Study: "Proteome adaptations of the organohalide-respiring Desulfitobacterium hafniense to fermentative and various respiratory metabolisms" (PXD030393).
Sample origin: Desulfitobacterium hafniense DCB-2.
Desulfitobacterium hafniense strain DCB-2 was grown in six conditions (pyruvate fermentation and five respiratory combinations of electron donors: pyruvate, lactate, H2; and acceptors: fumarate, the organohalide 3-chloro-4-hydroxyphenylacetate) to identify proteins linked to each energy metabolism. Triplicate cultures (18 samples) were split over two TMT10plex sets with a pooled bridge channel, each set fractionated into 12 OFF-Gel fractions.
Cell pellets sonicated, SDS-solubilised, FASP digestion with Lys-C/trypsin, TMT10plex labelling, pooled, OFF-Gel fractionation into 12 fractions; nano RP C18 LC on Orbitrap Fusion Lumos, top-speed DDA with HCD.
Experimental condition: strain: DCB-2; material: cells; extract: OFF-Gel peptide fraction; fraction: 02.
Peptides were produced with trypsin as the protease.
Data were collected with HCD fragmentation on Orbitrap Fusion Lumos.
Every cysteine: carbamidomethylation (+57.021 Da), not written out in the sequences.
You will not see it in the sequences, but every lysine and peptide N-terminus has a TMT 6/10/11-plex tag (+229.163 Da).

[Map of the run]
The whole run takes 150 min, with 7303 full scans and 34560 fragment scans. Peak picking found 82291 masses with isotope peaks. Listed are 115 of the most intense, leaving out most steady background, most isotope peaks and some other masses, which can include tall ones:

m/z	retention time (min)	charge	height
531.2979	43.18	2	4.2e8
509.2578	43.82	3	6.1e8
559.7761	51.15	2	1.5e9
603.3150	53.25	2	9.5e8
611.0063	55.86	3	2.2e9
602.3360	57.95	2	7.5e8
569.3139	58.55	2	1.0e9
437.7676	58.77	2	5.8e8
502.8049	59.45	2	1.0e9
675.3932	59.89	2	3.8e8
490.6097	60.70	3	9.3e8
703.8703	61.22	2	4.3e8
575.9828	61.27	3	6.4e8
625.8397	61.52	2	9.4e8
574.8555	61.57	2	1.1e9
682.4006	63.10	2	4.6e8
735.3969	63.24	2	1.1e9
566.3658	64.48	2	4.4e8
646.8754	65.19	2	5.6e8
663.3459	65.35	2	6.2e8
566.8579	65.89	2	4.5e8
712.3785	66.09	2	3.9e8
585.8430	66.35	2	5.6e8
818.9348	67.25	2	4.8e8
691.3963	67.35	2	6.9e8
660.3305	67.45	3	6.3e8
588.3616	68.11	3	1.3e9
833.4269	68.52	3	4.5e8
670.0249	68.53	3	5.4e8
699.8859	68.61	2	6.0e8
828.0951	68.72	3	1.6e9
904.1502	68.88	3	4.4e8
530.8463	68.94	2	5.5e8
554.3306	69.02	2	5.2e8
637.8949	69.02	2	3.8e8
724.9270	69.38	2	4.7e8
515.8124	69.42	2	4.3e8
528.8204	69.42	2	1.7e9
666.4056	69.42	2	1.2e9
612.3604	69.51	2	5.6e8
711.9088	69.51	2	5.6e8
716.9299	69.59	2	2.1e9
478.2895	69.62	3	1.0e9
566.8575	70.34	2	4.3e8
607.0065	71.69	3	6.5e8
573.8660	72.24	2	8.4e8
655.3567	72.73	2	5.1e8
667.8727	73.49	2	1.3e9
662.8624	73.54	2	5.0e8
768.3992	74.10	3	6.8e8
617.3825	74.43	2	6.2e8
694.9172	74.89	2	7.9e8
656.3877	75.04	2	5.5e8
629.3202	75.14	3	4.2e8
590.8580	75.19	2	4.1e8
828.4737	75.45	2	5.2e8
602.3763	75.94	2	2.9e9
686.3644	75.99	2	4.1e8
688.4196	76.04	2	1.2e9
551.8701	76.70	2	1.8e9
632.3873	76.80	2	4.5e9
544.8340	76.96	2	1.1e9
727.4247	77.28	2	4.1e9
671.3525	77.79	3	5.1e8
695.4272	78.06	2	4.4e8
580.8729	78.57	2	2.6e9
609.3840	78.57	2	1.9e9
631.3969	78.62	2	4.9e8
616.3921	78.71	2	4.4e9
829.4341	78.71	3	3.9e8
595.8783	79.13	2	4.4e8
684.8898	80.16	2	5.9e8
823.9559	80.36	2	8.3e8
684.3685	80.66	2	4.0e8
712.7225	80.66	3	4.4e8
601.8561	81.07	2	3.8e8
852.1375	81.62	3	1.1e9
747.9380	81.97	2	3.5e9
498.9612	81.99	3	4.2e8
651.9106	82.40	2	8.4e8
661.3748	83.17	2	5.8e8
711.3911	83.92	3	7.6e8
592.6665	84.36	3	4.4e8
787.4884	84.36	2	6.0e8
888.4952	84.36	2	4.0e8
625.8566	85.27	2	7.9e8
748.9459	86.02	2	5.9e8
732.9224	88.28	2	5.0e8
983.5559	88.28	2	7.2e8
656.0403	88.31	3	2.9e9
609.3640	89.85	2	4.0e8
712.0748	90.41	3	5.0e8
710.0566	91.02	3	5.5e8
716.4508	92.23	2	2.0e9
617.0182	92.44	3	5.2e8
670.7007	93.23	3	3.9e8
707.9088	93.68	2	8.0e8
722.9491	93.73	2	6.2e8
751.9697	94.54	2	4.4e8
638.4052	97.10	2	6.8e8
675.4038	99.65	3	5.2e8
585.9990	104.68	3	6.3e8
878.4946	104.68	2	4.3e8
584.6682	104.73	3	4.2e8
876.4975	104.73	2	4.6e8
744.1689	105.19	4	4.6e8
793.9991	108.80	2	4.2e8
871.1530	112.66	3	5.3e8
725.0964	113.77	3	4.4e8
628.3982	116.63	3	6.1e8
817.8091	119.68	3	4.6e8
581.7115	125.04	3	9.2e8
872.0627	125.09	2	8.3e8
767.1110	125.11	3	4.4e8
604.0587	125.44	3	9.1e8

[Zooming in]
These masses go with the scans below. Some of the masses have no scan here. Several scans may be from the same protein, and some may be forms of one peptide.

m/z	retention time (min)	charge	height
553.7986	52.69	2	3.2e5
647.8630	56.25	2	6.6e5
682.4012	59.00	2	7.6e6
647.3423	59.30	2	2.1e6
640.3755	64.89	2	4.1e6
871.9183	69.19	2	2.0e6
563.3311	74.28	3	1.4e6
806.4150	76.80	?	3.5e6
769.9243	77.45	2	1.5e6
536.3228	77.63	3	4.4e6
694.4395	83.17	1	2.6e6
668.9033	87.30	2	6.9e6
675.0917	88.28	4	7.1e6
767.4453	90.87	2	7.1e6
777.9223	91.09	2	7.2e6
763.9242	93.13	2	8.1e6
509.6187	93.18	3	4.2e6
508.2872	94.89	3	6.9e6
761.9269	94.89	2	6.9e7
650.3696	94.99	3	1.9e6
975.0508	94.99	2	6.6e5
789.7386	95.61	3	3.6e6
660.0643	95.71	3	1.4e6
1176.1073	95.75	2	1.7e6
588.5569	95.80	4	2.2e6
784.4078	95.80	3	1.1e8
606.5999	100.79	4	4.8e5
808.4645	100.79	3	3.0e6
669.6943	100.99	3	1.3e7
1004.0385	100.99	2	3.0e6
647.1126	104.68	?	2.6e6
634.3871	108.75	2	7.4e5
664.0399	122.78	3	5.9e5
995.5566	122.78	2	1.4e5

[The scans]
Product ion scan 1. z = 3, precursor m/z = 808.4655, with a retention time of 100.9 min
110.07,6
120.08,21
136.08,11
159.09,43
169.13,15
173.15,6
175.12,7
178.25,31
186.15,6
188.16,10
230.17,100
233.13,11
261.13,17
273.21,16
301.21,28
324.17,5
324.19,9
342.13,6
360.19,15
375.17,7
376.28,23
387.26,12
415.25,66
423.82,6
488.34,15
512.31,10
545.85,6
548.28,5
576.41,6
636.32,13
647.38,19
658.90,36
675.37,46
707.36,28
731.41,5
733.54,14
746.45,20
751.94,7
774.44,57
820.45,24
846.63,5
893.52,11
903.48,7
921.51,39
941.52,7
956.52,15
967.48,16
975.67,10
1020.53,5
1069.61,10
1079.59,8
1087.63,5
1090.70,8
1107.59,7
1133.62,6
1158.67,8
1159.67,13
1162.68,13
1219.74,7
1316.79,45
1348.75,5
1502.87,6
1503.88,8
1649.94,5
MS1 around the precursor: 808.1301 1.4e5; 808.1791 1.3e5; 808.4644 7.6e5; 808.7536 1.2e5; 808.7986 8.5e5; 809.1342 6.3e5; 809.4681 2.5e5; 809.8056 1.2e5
Assignments: 376.28 = y1, 733.54 = y2, 846.63 = y3, 423.82 = y3++, 975.67 = y4, 488.34 = y4++, 1090.70 = y5, 545.85 = y5++, 1219.74 = y6, 1316.79 = y7, 658.90 = y7++, 1502.87 = y8, 751.94 = y8++, 1649.94 = y9, 301.21 = b1, 415.25 = b2, 512.31 = b3, 675.37 = b4, 774.44 = b5, 921.51 = b6, 1107.59 = b7, 273.21 = a1, 387.26 = a2, 647.38 = a4, 746.45 = a5, 893.52 = a6, 1079.59 = a7, 233.13 = internal PY-CO, 261.13 = internal PY, 342.13 = internal PED, 360.19 = internal PYV, 375.17 = internal NPY, 941.52 = internal PEDEIK, 120.08 = imm F, 136.08 = imm Y, 159.09 = imm W, 230.17 = tag ion, 1503.88 = y8 13C
Proposed peptides:
#1 ANPYVFWPEDEIKK [confident, 99%]

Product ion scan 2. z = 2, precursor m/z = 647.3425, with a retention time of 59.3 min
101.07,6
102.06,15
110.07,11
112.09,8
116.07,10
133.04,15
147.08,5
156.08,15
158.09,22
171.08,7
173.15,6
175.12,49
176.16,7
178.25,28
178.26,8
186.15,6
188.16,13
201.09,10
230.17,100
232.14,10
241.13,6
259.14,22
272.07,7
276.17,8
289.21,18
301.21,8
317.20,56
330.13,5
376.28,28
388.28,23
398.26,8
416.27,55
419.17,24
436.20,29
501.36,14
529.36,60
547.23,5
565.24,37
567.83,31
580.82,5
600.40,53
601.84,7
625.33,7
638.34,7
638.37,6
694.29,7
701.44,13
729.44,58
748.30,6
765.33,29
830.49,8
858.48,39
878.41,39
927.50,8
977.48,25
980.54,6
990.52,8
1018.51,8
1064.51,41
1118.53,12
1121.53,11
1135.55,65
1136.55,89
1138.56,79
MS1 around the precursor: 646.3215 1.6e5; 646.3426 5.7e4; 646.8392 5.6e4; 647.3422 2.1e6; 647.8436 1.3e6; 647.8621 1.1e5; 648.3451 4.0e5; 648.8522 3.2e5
Assignments: 175.12 = y1, 276.17 = y2, 436.20 = y3, 565.24 = y4, 694.29 = y5, 765.33 = y6, 878.41 = y7, 977.48 = y8, 317.20 = b1, 416.27 = b2, 529.36 = b3, 600.40 = b4, 729.44 = b5, 858.48 = b6, 1018.51 = b7, 158.09 = y1-NH3, 259.14 = y2-NH3, 419.17 = y3-NH3, 547.23 = y4-H2O, 748.30 = y6-NH3, 398.26 = b2-H2O, 289.21 = a1, 388.28 = a2, 501.36 = a3, 701.44 = a5, 830.49 = a6, 990.52 = a7, 638.34 = p-H2O++, 201.09 = internal AE, 330.13 = internal AEE, 102.06 = imm E, 112.09 = imm R-NH3, 133.04 = imm C(cam), 230.17 = tag ion
Proposed peptides:
#1 SVIAEECTR [confident, 99%]

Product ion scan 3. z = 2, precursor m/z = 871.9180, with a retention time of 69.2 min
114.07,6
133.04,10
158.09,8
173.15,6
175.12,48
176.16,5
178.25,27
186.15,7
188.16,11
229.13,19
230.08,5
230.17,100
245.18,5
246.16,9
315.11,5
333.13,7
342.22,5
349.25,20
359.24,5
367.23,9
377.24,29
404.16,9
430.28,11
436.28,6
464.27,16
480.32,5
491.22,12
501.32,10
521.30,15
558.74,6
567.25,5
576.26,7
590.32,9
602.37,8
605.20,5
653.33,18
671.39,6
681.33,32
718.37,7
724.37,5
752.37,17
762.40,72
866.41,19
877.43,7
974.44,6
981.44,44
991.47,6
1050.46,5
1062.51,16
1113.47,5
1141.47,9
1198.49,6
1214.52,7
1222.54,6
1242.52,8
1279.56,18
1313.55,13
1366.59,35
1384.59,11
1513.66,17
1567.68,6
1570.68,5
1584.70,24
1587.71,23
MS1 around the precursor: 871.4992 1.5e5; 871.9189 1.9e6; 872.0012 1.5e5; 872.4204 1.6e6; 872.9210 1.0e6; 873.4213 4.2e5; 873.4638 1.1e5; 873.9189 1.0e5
Assignments: 175.12 = y1, 246.16 = y2, 359.24 = y3, 430.28 = y4, 501.32 = y5, 602.37 = y6, 762.40 = y7, 877.43 = y8, 991.47 = y9, 1062.51 = y10, 1222.54 = y11, 1279.56 = y12, 1366.59 = y13, 377.24 = b1, 464.27 = b2, 521.30 = b3, 681.33 = b4, 752.37 = b5, 866.41 = b6, 981.44 = b7, 1141.47 = b8, 1242.52 = b9, 1313.55 = b10, 1384.59 = b11, 158.09 = y1-NH3, 229.13 = y2-NH3, 342.22 = y3-NH3, 974.44 = y9-NH3, 349.25 = a1, 436.28 = a2, 653.33 = a4, 724.37 = a5, 1113.47 = a8, 1214.52 = a9, 230.08 = internal ND, 315.11 = internal CTA-H2O, 333.13 = internal CTA, 404.16 = internal CTAA, 133.04 = imm C(cam), 230.17 = tag ion
Proposed peptides:
#1 FSGCANDCTAAIAR [confident, 99%]

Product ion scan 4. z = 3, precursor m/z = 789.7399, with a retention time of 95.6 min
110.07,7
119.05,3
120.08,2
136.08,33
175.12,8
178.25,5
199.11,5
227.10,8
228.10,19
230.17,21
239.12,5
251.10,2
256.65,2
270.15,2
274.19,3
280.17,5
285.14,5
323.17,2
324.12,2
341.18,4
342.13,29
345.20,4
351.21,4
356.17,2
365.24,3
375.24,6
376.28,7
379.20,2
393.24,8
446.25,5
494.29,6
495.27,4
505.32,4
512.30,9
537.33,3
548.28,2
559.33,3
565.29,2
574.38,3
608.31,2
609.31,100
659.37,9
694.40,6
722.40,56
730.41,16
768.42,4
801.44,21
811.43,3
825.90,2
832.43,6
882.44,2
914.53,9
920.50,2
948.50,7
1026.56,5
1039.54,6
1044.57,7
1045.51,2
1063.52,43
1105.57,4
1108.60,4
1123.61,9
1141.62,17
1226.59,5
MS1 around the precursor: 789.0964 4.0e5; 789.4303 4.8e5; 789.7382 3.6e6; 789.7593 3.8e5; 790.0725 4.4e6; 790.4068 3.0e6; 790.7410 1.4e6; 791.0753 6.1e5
Assignments: 175.12 = y1, 274.19 = y2, 375.24 = y3, 512.30 = y4, 256.65 = y4++, 659.37 = y5, 730.41 = y6, 801.44 = y7, 914.53 = y8, 1141.62 = y10, 393.24 = b1, 494.29 = b2, 609.31 = b3, 722.40 = b4, 948.50 = b6, 1063.52 = b7, 1226.59 = b8, 495.27 = y4-NH3, 1123.61 = y10-H2O, 1045.51 = b7-H2O, 365.24 = a1, 694.40 = a4, 920.50 = a6, 199.11 = internal PE-CO, 227.10 = internal PE, 228.10 = internal P(+15.99)N, 239.12 = internal HT, 285.14 = internal FH, 324.12 = internal PED-H2O, 341.18 = internal P(+15.99)NL, 342.13 = internal PED, 356.17 = internal AFH, 110.07 = imm H, 120.08 = imm F, 136.08 = imm Y, 230.17 = tag ion
Proposed peptides:
#1 YTDLPEDYP(+15.99)NLAAFHTVR [possible, 40%]
#2 none of these [possible, 60%]

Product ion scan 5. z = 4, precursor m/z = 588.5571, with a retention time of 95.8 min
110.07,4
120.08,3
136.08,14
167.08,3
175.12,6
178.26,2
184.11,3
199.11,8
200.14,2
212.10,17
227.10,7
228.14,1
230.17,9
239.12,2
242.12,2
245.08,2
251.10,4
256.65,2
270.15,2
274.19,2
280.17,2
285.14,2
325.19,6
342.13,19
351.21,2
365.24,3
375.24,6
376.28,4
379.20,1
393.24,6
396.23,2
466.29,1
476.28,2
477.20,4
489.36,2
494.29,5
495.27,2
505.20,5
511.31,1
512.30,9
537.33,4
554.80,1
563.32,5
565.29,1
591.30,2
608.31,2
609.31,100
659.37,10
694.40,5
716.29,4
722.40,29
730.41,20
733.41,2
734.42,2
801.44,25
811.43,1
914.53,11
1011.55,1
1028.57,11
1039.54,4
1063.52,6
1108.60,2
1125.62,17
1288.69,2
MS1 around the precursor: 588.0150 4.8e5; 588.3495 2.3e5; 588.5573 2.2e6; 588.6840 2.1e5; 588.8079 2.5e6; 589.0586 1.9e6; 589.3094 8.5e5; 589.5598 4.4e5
Assignments: 175.12 = y1, 274.19 = y2, 375.24 = y3, 512.30 = y4, 256.65 = y4++, 659.37 = y5, 730.41 = y6, 801.44 = y7, 914.53 = y8, 1028.57 = y9, 1125.62 = y10, 563.32 = y10++, 1288.69 = y11, 393.24 = b1, 494.29 = b2, 609.31 = b3, 722.40 = b4, 1063.52 = b7, 495.27 = y4-NH3, 1011.55 = y9-NH3, 1108.60 = y10-NH3, 554.80 = y10-NH3++, 476.28 = b2-H2O, 591.30 = b3-H2O, 365.24 = a1, 466.29 = a2, 694.40 = a4, 184.11 = internal PN-CO, 199.11 = internal PE-CO, 200.14 = internal NL-CO, 212.10 = internal PN, 227.10 = internal PE, 228.14 = internal NL, 239.12 = internal HT, 245.08 = internal ED, 285.14 = internal FH, 325.19 = internal PNL, 342.13 = internal PED, 396.23 = internal PNLA, 505.20 = internal PEDY, 716.29 = internal PEDYPN, 110.07 = imm H, 120.08 = imm F, 136.08 = imm Y, 230.17 = tag ion
Proposed peptides:
#1 YTDLPEDYPNLAAFHTVR [confident, 99%]

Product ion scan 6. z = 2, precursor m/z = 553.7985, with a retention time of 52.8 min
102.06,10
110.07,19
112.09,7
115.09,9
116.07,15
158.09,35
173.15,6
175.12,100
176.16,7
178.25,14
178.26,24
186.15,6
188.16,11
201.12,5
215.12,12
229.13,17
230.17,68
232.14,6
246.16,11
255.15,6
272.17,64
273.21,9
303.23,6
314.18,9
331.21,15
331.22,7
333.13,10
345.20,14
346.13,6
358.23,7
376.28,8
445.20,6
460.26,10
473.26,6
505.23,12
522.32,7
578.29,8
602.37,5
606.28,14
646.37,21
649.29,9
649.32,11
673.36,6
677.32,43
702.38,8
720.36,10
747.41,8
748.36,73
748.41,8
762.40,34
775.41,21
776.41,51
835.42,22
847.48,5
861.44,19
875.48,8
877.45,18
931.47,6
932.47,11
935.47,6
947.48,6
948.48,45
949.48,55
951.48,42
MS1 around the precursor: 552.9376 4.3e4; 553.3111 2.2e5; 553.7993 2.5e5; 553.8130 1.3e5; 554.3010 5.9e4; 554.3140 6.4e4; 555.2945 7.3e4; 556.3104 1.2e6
Against scan 3, the neutral mass is about 636.24 Da lighter. Recurring here: that scan's y1, y2, y6 and y7. Shifted by that mass: scan 3's b7 to 345.20 (b1 here), b8 to 505.23 (b2 here), b9 to 606.28 (b3 here), b10 to 677.32 (b4 here), b11 to 748.36 (b5 here).
Assignments: 175.12 = y1, 246.16 = y2, 602.37 = y6, 762.40 = y7, 345.20 = b1, 505.23 = b2, 606.28 = b3, 677.32 = b4, 748.36 = b5, 861.44 = b6, 932.47 = b7, 158.09 = y1-NH3, 229.13 = y2-NH3, 578.29 = a3, 649.32 = a4, 720.36 = a5, 333.13 = internal CTA, 112.09 = imm R-NH3, 230.17 = tag ion
Proposed peptides:
#1 DCTAAIAR [confident, 99%]

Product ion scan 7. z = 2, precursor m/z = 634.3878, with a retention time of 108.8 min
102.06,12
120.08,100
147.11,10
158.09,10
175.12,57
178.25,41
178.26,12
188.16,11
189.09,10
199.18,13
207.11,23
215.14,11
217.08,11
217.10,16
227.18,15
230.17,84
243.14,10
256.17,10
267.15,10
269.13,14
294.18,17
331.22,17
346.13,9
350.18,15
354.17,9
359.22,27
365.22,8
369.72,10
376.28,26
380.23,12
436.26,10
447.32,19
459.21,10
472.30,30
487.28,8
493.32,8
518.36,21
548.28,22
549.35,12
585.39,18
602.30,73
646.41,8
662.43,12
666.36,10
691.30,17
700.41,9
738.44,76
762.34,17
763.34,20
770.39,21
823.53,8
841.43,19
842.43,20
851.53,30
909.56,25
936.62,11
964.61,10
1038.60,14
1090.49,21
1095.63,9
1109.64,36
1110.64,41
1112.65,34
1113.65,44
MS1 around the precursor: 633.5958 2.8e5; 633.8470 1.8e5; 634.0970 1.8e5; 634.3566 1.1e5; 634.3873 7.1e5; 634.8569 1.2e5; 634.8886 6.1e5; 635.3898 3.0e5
Assignments: 175.12 = y1, 909.56 = y7, 359.22 = b1, 472.30 = b2, 585.39 = b3, 738.44 = b4, 369.72 = b4++, 851.53 = b5, 964.61 = b6, 158.09 = y1-NH3, 666.36 = y5-NH3, 331.22 = a1, 823.53 = a5, 936.62 = a6, 380.23 = internal LLH(+15.99), 493.32 = internal LLH(+15.99)L, 102.06 = imm E, 230.17 = tag ion
Proposed peptides:
#1 ELLH(+15.99)LLER [probable, 90%]

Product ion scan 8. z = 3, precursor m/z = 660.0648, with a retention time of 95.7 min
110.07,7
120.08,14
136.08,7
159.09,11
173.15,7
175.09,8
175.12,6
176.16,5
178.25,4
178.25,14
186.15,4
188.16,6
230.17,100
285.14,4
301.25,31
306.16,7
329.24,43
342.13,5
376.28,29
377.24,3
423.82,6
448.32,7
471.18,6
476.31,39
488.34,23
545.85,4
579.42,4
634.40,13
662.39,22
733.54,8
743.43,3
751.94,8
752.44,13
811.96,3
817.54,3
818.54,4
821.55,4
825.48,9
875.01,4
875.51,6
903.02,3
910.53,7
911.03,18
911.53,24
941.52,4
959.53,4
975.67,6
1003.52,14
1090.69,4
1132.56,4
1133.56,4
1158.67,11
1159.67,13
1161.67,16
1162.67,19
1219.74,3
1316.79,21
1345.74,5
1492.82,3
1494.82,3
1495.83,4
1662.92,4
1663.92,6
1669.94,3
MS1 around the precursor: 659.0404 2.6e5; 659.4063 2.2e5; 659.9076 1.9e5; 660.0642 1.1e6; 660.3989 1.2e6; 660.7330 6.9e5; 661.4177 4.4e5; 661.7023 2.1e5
Relative to scan 1, this peptide measures about 445.20 Da lighter. The peaks in common include scan 1's y3++, y4, y4++, y5, y5++, y6, y7 and y8++. Shifted by that mass: that scan's b5 to 329.24 (b1 here), b6 to 476.31 (b2 here), b7 to 662.39 (b3 here).
Assignments: 376.28 = y1, 733.54 = y2, 423.82 = y3++, 975.67 = y4, 488.34 = y4++, 1090.69 = y5, 545.85 = y5++, 1219.74 = y6, 1316.79 = y7, 751.94 = y8++, 825.48 = y9++, 329.24 = b1, 476.31 = b2, 662.39 = b3, 1003.52 = b6, 1132.56 = b7, 743.43 = y8-NH3++, 301.25 = a1, 448.32 = a2, 634.40 = a3, 342.13 = internal PED, 471.18 = internal PEDE, 941.52 = internal PEDEIK, 120.08 = imm F, 159.09 = imm W, 230.17 = tag ion, 752.44 = y8++ 13C, 1133.56 = b7 13C
Proposed peptides:
#1 VFWPEDEIKK [confident, 99%]

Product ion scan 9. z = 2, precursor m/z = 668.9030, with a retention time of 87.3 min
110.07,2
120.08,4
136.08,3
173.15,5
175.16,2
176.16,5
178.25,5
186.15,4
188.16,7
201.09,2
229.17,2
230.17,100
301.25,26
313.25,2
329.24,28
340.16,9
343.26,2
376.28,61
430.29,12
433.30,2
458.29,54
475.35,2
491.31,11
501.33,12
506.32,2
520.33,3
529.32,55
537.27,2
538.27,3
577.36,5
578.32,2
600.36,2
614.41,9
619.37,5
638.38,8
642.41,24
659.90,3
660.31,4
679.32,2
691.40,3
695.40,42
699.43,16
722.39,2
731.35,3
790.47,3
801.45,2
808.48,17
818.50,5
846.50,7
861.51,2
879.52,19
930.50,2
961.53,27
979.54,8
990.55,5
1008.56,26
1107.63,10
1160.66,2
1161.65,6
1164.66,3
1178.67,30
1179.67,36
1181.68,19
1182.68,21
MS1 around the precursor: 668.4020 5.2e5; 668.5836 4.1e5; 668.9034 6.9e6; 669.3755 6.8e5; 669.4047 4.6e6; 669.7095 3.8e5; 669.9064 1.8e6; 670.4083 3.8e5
Assignments: 376.28 = y1, 491.31 = y2, 638.38 = y3, 695.40 = y4, 808.48 = y5, 879.52 = y6, 1008.56 = y7, 329.24 = b1, 458.29 = b2, 529.32 = b3, 642.41 = b4, 699.43 = b5, 846.50 = b6, 961.53 = b7, 790.47 = y5-H2O, 861.51 = y6-H2O, 990.55 = y7-H2O, 301.25 = a1, 430.29 = a2, 501.33 = a3, 614.41 = a4, 818.50 = a6, 659.90 = p-H2O++, 201.09 = internal EA, 120.08 = imm F, 230.17 = tag ion
Proposed peptides:
#1 VEAIGFDK [confident, 99%]

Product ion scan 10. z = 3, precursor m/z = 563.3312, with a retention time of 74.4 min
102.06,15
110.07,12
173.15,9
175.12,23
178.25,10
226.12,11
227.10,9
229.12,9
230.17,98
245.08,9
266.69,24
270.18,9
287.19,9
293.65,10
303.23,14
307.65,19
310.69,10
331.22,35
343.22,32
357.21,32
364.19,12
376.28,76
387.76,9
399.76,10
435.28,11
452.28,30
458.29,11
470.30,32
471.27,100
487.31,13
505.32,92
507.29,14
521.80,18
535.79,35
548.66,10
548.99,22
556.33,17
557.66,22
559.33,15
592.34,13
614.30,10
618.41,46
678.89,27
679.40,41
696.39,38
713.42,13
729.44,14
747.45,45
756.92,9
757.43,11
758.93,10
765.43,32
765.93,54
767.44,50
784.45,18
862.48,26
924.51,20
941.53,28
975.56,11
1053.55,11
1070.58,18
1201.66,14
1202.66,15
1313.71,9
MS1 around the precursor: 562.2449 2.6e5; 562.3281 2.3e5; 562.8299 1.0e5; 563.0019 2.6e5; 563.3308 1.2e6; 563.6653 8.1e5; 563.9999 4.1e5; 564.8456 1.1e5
Assignments: 376.28 = y1, 505.32 = y2, 618.41 = y3, 747.45 = y4, 862.48 = y5, 975.56 = y6, 1201.66 = y8, 713.42 = b4, 357.21 = b4++, 941.53 = b6, 471.27 = b6++, 1070.58 = b7, 535.79 = b7++, 592.34 = b8++, 487.31 = y2-H2O, 729.44 = y4-H2O, 470.30 = b2-NH3, 696.39 = b4-NH3, 924.51 = b6-NH3, 1053.55 = b7-NH3, 227.10 = internal PQ(+0.98), 229.12 = internal LD, 245.08 = internal DE, 102.06 = imm E, 230.17 = tag ion, 1202.66 = y8 13C
Proposed peptides:
#1 RTPQ(+0.98)LDELEK [probable, 95%]

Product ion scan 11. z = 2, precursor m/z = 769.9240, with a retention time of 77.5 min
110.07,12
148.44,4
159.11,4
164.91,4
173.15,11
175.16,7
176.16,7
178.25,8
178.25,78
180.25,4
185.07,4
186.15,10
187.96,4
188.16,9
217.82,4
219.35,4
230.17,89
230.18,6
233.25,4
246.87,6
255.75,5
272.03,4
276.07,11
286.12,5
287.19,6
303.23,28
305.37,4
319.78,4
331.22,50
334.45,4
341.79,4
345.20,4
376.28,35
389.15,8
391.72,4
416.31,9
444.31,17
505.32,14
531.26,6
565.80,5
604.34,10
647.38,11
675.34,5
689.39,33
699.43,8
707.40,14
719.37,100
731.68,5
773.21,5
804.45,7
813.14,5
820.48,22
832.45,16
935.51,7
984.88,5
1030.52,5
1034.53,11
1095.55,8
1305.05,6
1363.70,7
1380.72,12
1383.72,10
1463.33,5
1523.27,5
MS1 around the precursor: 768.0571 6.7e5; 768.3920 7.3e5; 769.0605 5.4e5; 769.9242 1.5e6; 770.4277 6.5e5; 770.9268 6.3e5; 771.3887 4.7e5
Assignments: 376.28 = y1, 505.32 = y2, 707.40 = y3, 820.48 = y4, 935.51 = y5, 1095.55 = y6, 331.22 = b1, 444.31 = b2, 604.34 = b3, 719.37 = b4, 832.45 = b5, 1034.53 = b6, 689.39 = y3-H2O, 303.23 = a1, 416.31 = a2, 804.45 = a5, 276.07 = internal CD, 389.15 = internal ICD, 230.17 = tag ion
Proposed peptides:
#1 TICDIW(+15.99)EK [probable, 90%]

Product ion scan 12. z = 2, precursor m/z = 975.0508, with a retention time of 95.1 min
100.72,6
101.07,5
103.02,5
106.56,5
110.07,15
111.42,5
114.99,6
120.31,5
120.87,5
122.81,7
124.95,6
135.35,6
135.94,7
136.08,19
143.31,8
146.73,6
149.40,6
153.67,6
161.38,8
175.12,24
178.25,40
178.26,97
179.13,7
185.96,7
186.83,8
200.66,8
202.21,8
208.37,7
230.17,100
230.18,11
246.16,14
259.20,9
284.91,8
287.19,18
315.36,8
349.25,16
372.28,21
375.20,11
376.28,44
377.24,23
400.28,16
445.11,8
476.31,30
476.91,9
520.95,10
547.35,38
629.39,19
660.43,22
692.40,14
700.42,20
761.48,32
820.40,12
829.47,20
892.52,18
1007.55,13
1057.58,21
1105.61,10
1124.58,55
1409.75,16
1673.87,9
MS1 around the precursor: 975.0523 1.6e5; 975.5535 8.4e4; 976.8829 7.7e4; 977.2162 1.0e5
Assignments: 376.28 = y1, 692.40 = y4, 892.52 = y6, 1007.55 = y7, 287.19 = b1, 400.28 = b2, 629.39 = b4, 700.42 = b5, 829.47 = b6, 1057.58 = b8, 259.20 = a1, 372.28 = a2, 101.07 = imm Q, 230.17 = tag ion
Proposed peptides:
#1 GITQAELDSLCGVK [confident, 99%]

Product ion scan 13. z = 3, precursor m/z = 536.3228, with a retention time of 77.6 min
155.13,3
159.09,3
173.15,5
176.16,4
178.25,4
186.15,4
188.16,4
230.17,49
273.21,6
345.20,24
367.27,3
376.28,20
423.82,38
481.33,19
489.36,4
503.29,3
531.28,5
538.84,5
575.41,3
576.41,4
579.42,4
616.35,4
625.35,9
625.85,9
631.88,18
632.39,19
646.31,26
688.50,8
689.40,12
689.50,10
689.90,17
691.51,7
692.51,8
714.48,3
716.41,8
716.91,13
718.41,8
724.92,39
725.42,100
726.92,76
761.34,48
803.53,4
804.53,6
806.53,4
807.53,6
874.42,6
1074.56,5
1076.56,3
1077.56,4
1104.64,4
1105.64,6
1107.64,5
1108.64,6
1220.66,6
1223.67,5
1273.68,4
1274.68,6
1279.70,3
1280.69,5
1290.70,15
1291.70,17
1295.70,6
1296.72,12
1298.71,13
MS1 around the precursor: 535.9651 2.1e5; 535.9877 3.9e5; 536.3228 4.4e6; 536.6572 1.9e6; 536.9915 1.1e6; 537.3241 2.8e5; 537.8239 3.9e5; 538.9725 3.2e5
Assignments: 376.28 = y1, 367.27 = y2++, 423.82 = y3++, 481.33 = y4++, 538.84 = y5++, 631.88 = y6++, 345.20 = b1, 531.28 = b2, 646.31 = b3, 761.34 = b4, 874.42 = b5, 616.35 = b6++, 503.29 = a2, 159.09 = imm W, 230.17 = tag ion, 632.39 = y6++ 13C
Proposed peptides:
#1 DWDDIKK [confident, 99%]

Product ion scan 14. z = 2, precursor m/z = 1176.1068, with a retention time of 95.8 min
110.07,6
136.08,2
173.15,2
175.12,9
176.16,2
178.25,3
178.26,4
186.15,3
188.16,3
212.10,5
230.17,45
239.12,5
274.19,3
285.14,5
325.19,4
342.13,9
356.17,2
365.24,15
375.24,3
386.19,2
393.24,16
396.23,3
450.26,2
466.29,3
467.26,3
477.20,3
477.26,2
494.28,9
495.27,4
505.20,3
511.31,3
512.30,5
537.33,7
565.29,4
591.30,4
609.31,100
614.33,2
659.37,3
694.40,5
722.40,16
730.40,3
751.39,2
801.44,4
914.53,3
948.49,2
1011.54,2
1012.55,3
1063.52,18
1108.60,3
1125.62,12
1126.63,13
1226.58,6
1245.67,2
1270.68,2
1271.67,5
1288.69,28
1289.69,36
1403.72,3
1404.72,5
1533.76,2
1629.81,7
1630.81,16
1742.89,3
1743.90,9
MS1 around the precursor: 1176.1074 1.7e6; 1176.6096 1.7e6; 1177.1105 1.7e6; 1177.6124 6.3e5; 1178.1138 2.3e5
Same neutral mass as scan 5, at another charge and at about the same time. Shared peaks include scan 5's y3, y4, y5, y6, y7, y8, y10 and y11.
Assignments: 175.12 = y1, 274.19 = y2, 375.24 = y3, 512.30 = y4, 659.37 = y5, 730.40 = y6, 801.44 = y7, 914.53 = y8, 1125.62 = y10, 1288.69 = y11, 1403.72 = y12, 1629.81 = y14, 1742.89 = y15, 393.24 = b1, 494.28 = b2, 609.31 = b3, 722.40 = b4, 948.49 = b6, 1063.52 = b7, 1226.58 = b8, 495.27 = y4-NH3, 1011.54 = y9-NH3, 1108.60 = y10-NH3, 1270.68 = y11-H2O, 1271.67 = y11-NH3, 591.30 = b3-H2O, 365.24 = a1, 466.29 = a2, 694.40 = a4, 212.10 = internal PN, 239.12 = internal HT, 285.14 = internal FH, 325.19 = internal PNL, 342.13 = internal PED, 356.17 = internal AFH, 386.19 = internal FHT, 396.23 = internal PNLA, 467.26 = internal PNLAA, 505.20 = internal PEDY, 614.33 = internal PNLAAF, 110.07 = imm H, 136.08 = imm Y, 230.17 = tag ion, 1126.63 = y10 13C, 1289.69 = y11 13C
Proposed peptides:
#1 YTDLPEDYPNLAAFHTVR [confident, 99%]

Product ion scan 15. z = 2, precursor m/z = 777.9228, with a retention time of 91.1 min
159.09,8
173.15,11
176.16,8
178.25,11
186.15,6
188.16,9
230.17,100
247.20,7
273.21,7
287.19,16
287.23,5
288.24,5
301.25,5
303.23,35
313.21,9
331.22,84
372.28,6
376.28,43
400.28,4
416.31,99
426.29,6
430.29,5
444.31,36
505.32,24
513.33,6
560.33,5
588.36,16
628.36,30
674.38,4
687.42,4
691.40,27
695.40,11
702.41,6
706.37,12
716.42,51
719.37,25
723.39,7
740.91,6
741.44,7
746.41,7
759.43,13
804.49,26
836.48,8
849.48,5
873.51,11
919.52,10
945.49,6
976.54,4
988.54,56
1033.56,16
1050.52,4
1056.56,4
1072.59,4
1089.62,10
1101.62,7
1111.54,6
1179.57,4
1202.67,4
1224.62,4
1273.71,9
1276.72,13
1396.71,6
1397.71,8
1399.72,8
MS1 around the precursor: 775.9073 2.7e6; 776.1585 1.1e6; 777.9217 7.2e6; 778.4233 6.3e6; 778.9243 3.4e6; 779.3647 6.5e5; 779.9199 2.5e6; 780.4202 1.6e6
Compared with scan 11, the neutral mass is about 16.00 Da heavier. Shared peaks include that scan's b1, b2, b4, y1 and y2. Moved by the same mass: that scan's b6 to 1050.52, y3 to 723.39, y4 to 836.48, y6 to 1111.54.
Assignments: 376.28 = y1, 505.32 = y2, 723.39 = y3, 836.48 = y4, 1111.54 = y6, 1224.62 = y7, 331.22 = b1, 444.31 = b2, 719.37 = b4, 1050.52 = b6, 1179.57 = b7, 706.37 = y3-NH3, 426.29 = b2-H2O, 303.23 = a1, 416.31 = a2, 159.09 = imm W, 230.17 = tag ion
Proposed peptides:
#1 TICDIW(+31.99)EK [probable, 85%]
#2 none of these [unlikely, 15%]

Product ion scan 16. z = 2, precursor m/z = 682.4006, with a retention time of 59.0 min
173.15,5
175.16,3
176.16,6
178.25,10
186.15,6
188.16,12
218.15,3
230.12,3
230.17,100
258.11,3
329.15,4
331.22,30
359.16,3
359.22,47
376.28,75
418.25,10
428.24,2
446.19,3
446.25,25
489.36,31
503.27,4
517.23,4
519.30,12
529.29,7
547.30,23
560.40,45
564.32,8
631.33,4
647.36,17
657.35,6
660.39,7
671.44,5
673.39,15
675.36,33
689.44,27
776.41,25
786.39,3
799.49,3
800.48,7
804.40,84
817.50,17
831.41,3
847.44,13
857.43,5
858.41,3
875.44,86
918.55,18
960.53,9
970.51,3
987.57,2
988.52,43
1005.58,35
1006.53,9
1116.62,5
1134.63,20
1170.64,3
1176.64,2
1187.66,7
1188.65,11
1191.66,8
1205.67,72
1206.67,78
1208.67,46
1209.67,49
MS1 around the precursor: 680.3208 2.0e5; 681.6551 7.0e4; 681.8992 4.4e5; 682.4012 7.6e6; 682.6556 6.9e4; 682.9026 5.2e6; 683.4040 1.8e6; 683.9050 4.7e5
Assignments: 376.28 = y1, 489.36 = y2, 560.40 = y3, 689.44 = y4, 817.50 = y5, 918.55 = y6, 1005.58 = y7, 359.22 = b1, 446.25 = b2, 547.30 = b3, 675.36 = b4, 804.40 = b5, 875.44 = b6, 988.52 = b7, 671.44 = y4-H2O, 799.49 = y5-H2O, 800.48 = y5-NH3, 987.57 = y7-H2O, 428.24 = b2-H2O, 529.29 = b3-H2O, 657.35 = b4-H2O, 786.39 = b5-H2O, 857.43 = b6-H2O, 858.41 = b6-NH3, 970.51 = b7-H2O, 331.22 = a1, 418.25 = a2, 519.30 = a3, 647.36 = a4, 776.41 = a5, 847.44 = a6, 960.53 = a7, 673.39 = p-H2O++, 230.12 = internal TQ, 258.11 = internal QE, 329.15 = internal QEA, 359.16 = internal TQE, 446.19 = internal STQE, 230.17 = tag ion
Proposed peptides:
#1 ESTQEAIK [confident, 99%]

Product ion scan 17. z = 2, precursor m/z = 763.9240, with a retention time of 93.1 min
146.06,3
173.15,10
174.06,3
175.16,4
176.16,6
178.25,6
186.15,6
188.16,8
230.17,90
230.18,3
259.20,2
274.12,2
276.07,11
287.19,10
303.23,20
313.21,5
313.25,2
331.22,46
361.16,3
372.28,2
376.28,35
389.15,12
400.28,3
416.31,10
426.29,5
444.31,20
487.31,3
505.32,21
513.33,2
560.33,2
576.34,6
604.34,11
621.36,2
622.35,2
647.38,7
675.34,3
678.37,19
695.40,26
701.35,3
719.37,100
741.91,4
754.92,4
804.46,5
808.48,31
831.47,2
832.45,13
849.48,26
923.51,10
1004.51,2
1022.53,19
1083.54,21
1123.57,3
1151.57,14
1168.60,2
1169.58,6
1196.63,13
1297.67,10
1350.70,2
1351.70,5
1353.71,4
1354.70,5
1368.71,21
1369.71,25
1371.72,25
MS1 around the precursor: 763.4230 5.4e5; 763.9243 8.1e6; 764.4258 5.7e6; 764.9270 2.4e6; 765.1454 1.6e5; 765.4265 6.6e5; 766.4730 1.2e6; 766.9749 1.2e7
Against scan 11, this peptide measures about 12.00 Da lighter. The peaks in common include that scan's b1, b2, b3, b4, b5, y1 and y2. Moved by the same mass: scan 11's b6 to 1022.53, y3 to 695.40, y4 to 808.48, y5 to 923.51, y6 to 1083.54.
Assignments: 376.28 = y1, 505.32 = y2, 695.40 = y3, 808.48 = y4, 923.51 = y5, 1083.54 = y6, 1196.63 = y7, 331.22 = b1, 444.31 = b2, 604.34 = b3, 719.37 = b4, 832.45 = b5, 1022.53 = b6, 1151.57 = b7, 487.31 = y2-H2O, 678.37 = y3-NH3, 426.29 = b2-H2O, 701.35 = b4-H2O, 1004.51 = b6-H2O, 303.23 = a1, 416.31 = a2, 576.34 = a3, 804.46 = a5, 1123.57 = a7, 754.92 = p-H2O++, 274.12 = internal IC, 276.07 = internal CD, 389.15 = internal ICD, 230.17 = tag ion
Proposed peptides:
#1 TICDIW(+3.99)EK [probable, 90%]

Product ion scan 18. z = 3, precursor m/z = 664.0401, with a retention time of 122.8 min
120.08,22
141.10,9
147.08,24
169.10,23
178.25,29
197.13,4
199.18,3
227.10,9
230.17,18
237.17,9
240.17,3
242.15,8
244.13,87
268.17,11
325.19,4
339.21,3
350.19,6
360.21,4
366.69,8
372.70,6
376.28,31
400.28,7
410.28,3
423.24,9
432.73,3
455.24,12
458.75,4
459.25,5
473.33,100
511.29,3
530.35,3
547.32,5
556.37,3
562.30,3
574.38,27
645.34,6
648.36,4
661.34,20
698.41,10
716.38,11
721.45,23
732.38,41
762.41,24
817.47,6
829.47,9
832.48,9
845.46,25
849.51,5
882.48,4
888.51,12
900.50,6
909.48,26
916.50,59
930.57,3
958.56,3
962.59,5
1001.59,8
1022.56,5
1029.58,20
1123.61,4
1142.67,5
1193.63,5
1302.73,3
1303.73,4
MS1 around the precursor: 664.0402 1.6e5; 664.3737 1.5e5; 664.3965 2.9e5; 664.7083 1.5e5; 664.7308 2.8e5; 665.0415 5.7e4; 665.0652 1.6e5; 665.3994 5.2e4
Assignments: 147.08 = y1, 244.13 = y2, 511.29 = y5, 400.28 = b2, 547.32 = b3, 648.36 = b4, 762.41 = b5, 909.48 = b6, 1022.56 = b7, 1123.61 = b8, 227.10 = y2-NH3, 325.19 = y3-H2O, 698.41 = b5-CH4SO, 958.56 = b7-CH4SO, 1302.73 = b11-CH4SO, 268.17 = internal GLP, 339.21 = internal GLPA, 120.08 = imm F, 230.17 = tag ion, 1303.73 = b11-CH4SO 13C
Proposed peptides:
#1 LGM(+15.99)TNFLTSVGLPAVPQ [confident, 99%]

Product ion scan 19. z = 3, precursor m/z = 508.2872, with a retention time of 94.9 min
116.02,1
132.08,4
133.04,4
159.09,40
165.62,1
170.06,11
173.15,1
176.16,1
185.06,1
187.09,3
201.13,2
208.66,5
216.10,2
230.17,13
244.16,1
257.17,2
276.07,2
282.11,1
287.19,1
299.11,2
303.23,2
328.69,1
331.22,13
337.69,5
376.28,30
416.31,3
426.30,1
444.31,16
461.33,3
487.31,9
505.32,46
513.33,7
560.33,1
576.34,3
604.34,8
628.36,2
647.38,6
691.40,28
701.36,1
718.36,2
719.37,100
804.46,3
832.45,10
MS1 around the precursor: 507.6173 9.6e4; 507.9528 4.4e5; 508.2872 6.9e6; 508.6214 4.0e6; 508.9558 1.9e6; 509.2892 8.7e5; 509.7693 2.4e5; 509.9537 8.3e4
Compared with scan 17, this peptide measures about 3.99 Da lighter. Recurring here: that scan's b1, b2, b3, b4, b5, y1 and y2. Moved by the same mass: scan 17's y3 to 691.40.
Assignments: 376.28 = y1, 505.32 = y2, 691.40 = y3, 331.22 = b1, 444.31 = b2, 604.34 = b3, 719.37 = b4, 832.45 = b5, 487.31 = y2-H2O, 244.16 = y2-H2O++, 337.69 = y3-NH3++, 426.30 = b2-H2O, 701.36 = b4-H2O, 303.23 = a1, 416.31 = a2, 576.34 = a3, 804.46 = a5, 276.07 = internal CD, 133.04 = imm C(cam), 159.09 = imm W, 230.17 = tag ion
Proposed peptides:
#1 TICDIWEK [confident, 99%]

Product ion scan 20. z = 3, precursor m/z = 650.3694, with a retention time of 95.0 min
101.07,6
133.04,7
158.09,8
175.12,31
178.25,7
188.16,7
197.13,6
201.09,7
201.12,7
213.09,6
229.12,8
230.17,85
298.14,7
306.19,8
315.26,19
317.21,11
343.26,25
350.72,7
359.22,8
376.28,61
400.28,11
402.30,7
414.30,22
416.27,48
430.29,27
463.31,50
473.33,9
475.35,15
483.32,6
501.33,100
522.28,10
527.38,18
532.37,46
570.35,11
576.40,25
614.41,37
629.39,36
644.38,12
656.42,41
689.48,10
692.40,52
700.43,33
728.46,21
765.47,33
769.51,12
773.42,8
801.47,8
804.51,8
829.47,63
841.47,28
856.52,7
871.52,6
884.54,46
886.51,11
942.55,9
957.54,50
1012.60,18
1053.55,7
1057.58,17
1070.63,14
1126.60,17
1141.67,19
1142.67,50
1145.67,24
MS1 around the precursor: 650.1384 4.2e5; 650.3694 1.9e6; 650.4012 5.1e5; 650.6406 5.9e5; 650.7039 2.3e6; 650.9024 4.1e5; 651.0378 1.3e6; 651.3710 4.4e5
Same neutral mass as scan 12, in a different charge state and at about the same time. Recurring here: scan 12's b2, b4, b5, b6, b8, y1 and y4.
Assignments: 376.28 = y1, 475.35 = y2, 532.37 = y3, 692.40 = y4, 400.28 = b2, 501.33 = b3, 629.39 = b4, 700.43 = b5, 829.47 = b6, 942.55 = b7, 1057.58 = b8, 483.32 = b3-H2O, 1126.60 = b9-H2O, 473.33 = a3, 801.47 = a6, 101.07 = imm Q, 133.04 = imm C(cam), 230.17 = tag ion
Proposed peptides:
#1 GITQAELDSLCGVK [confident, 99%]
Likely co-fragmented peptide: IAIEIDQIR (2+), giving 175.12 = y1, 414.30 = b2, 416.27 = y3, 527.38 = b3, 644.38 = y5, 656.42 = b4, 769.51 = b5, 773.42 = y6, 884.54 = b6, 886.51 = y7, 957.54 = y8, 1012.60 = b7

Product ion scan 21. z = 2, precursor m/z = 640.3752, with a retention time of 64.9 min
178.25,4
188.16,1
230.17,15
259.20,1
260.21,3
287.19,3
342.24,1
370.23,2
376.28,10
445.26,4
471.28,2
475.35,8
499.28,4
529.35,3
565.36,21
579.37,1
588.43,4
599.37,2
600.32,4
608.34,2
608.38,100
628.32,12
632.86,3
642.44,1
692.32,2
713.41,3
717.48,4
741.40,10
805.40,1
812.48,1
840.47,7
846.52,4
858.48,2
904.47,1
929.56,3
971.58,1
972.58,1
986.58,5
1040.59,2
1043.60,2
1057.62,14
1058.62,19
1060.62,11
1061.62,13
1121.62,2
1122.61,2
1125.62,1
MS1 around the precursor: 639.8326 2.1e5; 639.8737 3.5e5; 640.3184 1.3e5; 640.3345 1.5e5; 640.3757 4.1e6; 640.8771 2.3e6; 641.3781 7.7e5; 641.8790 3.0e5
Assignments: 376.28 = y1, 475.35 = y2, 588.43 = y3, 717.48 = y4, 846.52 = y5, 287.19 = b1, 692.32 = b4, 805.40 = b5, 904.47 = b6, 929.56 = y6-CH4SO, 370.23 = b2-CH4SO, 499.28 = b3-CH4SO, 628.32 = b4-CH4SO, 741.40 = b5-CH4SO, 840.47 = b6-CH4SO, 259.20 = a1, 608.38 = p-CH4SO++, 230.17 = tag ion
Proposed peptides:
#1 GM(+15.99)EEIVK [probable, 90%]

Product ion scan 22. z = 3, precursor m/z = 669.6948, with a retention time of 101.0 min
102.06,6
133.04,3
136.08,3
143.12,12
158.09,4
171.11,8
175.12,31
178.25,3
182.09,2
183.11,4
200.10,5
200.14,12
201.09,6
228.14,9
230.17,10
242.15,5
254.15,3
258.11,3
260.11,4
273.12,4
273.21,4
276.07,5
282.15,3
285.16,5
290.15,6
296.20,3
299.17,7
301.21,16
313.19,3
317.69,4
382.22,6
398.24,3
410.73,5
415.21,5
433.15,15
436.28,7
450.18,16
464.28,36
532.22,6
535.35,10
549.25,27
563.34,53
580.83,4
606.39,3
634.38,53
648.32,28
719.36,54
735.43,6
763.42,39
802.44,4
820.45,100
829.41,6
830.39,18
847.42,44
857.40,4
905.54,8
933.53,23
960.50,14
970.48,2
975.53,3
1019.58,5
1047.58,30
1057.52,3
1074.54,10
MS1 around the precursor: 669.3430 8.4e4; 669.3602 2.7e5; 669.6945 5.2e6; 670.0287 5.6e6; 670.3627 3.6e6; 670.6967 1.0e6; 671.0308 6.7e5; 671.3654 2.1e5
Assignments: 175.12 = y1, 290.15 = y2, 450.18 = y3, 549.25 = y4, 648.32 = y5, 719.36 = y6, 847.42 = y7, 960.50 = y8, 1074.54 = y9, 301.21 = b1, 464.28 = b2, 563.34 = b3, 634.38 = b4, 763.42 = b5, 820.45 = b6, 933.53 = b7, 1047.58 = b8, 158.09 = y1-NH3, 273.12 = y2-NH3, 433.15 = y3-NH3, 532.22 = y4-NH3, 829.41 = y7-H2O, 830.39 = y7-NH3, 415.21 = y7-H2O++, 1057.52 = y9-NH3, 802.44 = b6-H2O, 273.21 = a1, 436.28 = a2, 535.35 = a3, 606.39 = a4, 735.43 = a5, 905.54 = a7, 1019.58 = a8, 143.12 = internal VA-CO, 171.11 = internal VA, 200.10 = internal QA, 200.14 = internal LN-CO, 201.09 = internal AE, 228.14 = internal LN, 242.15 = internal IQ, 258.11 = internal AEG, 260.11 = internal VC, 276.07 = internal CD, 285.16 = internal GLN, 299.17 = internal QAV, 313.19 = internal IQA, 398.24 = internal GLNI, 102.06 = imm E, 133.04 = imm C(cam), 136.08 = imm Y, 230.17 = tag ion
Proposed peptides:
#1 AYVAEGLNIQAVVCDR [confident, 99%]

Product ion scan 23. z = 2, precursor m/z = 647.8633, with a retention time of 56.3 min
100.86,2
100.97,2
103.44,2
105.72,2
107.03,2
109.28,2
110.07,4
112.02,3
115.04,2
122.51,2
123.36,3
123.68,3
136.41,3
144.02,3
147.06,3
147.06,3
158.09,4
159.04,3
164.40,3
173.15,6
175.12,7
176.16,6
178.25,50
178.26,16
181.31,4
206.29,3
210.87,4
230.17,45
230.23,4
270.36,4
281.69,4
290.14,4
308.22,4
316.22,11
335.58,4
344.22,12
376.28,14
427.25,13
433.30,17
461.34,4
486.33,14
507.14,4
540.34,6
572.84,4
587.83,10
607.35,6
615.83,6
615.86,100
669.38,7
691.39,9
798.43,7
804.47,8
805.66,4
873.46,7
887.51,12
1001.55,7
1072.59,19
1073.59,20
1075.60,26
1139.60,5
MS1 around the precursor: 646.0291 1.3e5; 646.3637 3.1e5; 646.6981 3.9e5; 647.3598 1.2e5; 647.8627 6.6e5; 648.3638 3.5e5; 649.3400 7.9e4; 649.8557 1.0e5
Assignments: 376.28 = y1, 433.30 = y2, 691.39 = y4, 804.47 = y5, 344.22 = b1, 887.51 = y6-CH4SO, 427.25 = b2-CH4SO, 540.34 = b3-CH4SO, 669.38 = b4-CH4SO, 798.43 = b5-CH4SO, 316.22 = a1, 615.86 = p-CH4SO++, 230.17 = tag ion
Proposed peptides:
#1 NM(+15.99)IEEGK [likely, 80%]
#2 none of these [unlikely, 20%]

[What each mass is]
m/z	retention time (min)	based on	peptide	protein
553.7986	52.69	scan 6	DCTAAIAR	Sulfite reductase, dissimilatory-type alpha subunit (B8G0Q1)
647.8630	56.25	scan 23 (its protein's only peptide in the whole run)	NM(+15.99)IEEGK (uncertain)	4Fe-4S ferredoxin iron-sulfur binding domain protein (B8G228), if the peptide is right (rests on one peptide)
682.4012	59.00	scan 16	ESTQEAIK	Copper-exporting P-type ATPase (B8FRI3)
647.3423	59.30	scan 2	SVIAEECTR	Sulfite reductase, dissimilatory-type alpha subunit (B8G0Q1)
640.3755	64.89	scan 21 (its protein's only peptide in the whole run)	GM(+15.99)EEIVK	Cation diffusion facilitator family transporter (B8FTH6) (rests on one peptide)
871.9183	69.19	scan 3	FSGCANDCTAAIAR	Sulfite reductase, dissimilatory-type alpha subunit (B8G0Q1)
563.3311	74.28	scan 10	RTPQ(+0.98)LDELEK	Sulfite reductase, dissimilatory-type alpha subunit (B8G0Q1)
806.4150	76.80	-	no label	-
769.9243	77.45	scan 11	TICDIW(+15.99)EK	Sulfite reductase, dissimilatory-type alpha subunit (B8G0Q1)
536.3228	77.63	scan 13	DWDDIKK	Transcriptional regulator, XRE family (B8FNX1)
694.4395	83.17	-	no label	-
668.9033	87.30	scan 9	VEAIGFDK	Copper-exporting P-type ATPase (B8FRI3)
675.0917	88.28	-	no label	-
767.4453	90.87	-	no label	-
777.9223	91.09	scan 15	TICDIW(+31.99)EK	Sulfite reductase, dissimilatory-type alpha subunit (B8G0Q1)
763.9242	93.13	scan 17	TICDIW(+3.99)EK	Sulfite reductase, dissimilatory-type alpha subunit (B8G0Q1)
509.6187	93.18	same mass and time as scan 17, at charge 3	TICDIW(+3.99)EK	Sulfite reductase, dissimilatory-type alpha subunit (B8G0Q1)
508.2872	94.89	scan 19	TICDIWEK	Sulfite reductase, dissimilatory-type alpha subunit (B8G0Q1)
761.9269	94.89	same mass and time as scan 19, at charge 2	TICDIWEK	Sulfite reductase, dissimilatory-type alpha subunit (B8G0Q1)
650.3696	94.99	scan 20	GITQAELDSLCGVK	Transcriptional regulator, XRE family (B8FNX1)
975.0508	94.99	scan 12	GITQAELDSLCGVK	Transcriptional regulator, XRE family (B8FNX1)
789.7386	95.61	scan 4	YTDLPEDYP(+15.99)NLAAFHTVR (only a guess)	Sulfite reductase, dissimilatory-type alpha subunit (B8G0Q1), if the peptide is right
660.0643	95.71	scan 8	VFWPEDEIKK	Sulfite reductase, dissimilatory-type alpha subunit (B8G0Q1)
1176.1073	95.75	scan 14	YTDLPEDYPNLAAFHTVR	Sulfite reductase, dissimilatory-type alpha subunit (B8G0Q1)
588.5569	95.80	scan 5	YTDLPEDYPNLAAFHTVR	Sulfite reductase, dissimilatory-type alpha subunit (B8G0Q1)
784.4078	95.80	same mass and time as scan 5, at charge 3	YTDLPEDYPNLAAFHTVR	Sulfite reductase, dissimilatory-type alpha subunit (B8G0Q1)
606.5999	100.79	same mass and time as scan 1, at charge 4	ANPYVFWPEDEIKK	Sulfite reductase, dissimilatory-type alpha subunit (B8G0Q1)
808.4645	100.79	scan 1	ANPYVFWPEDEIKK	Sulfite reductase, dissimilatory-type alpha subunit (B8G0Q1)
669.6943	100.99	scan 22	AYVAEGLNIQAVVCDR	Sulfite reductase, dissimilatory-type alpha subunit (B8G0Q1)
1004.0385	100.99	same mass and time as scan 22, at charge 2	AYVAEGLNIQAVVCDR	Sulfite reductase, dissimilatory-type alpha subunit (B8G0Q1)
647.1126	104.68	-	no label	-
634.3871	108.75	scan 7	ELLH(+15.99)LLER	Sulfite reductase, dissimilatory-type alpha subunit (B8G0Q1)
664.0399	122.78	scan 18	LGM(+15.99)TNFLTSVGLPAVPQ	Sulfite reductase, dissimilatory-type alpha subunit (B8G0Q1)
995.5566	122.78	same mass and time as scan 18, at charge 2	LGM(+15.99)TNFLTSVGLPAVPQ	Sulfite reductase, dissimilatory-type alpha subunit (B8G0Q1)

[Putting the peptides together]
- Scans 1, 2, 3, 5, 6, 7, 8, 10, 11, 14, 15, 17, 18, 19 and 22: 11 peptides of Sulfite reductase, dissimilatory-type alpha subunit (Dhaf_0252, B8G0Q1). These scans cover residues 5-14, 36-43, 71-88, 104-111, 204-217, 239-254, 270-278, 361-377 and 384-397 of its 397 residues. Scan 4 may belong here too.
- Scans 9 and 16: 2 peptides of Copper-exporting P-type ATPase (Dhaf_3727, B8FRI3). These scans cover residues 655-662 and 793-800 of its 976 residues.
- Scans 12, 13 and 20: 2 peptides of Transcriptional regulator, XRE family (Dhaf_1442, B8FNX1). These scans cover residues 6-12 and 43-56 of its 103 residues.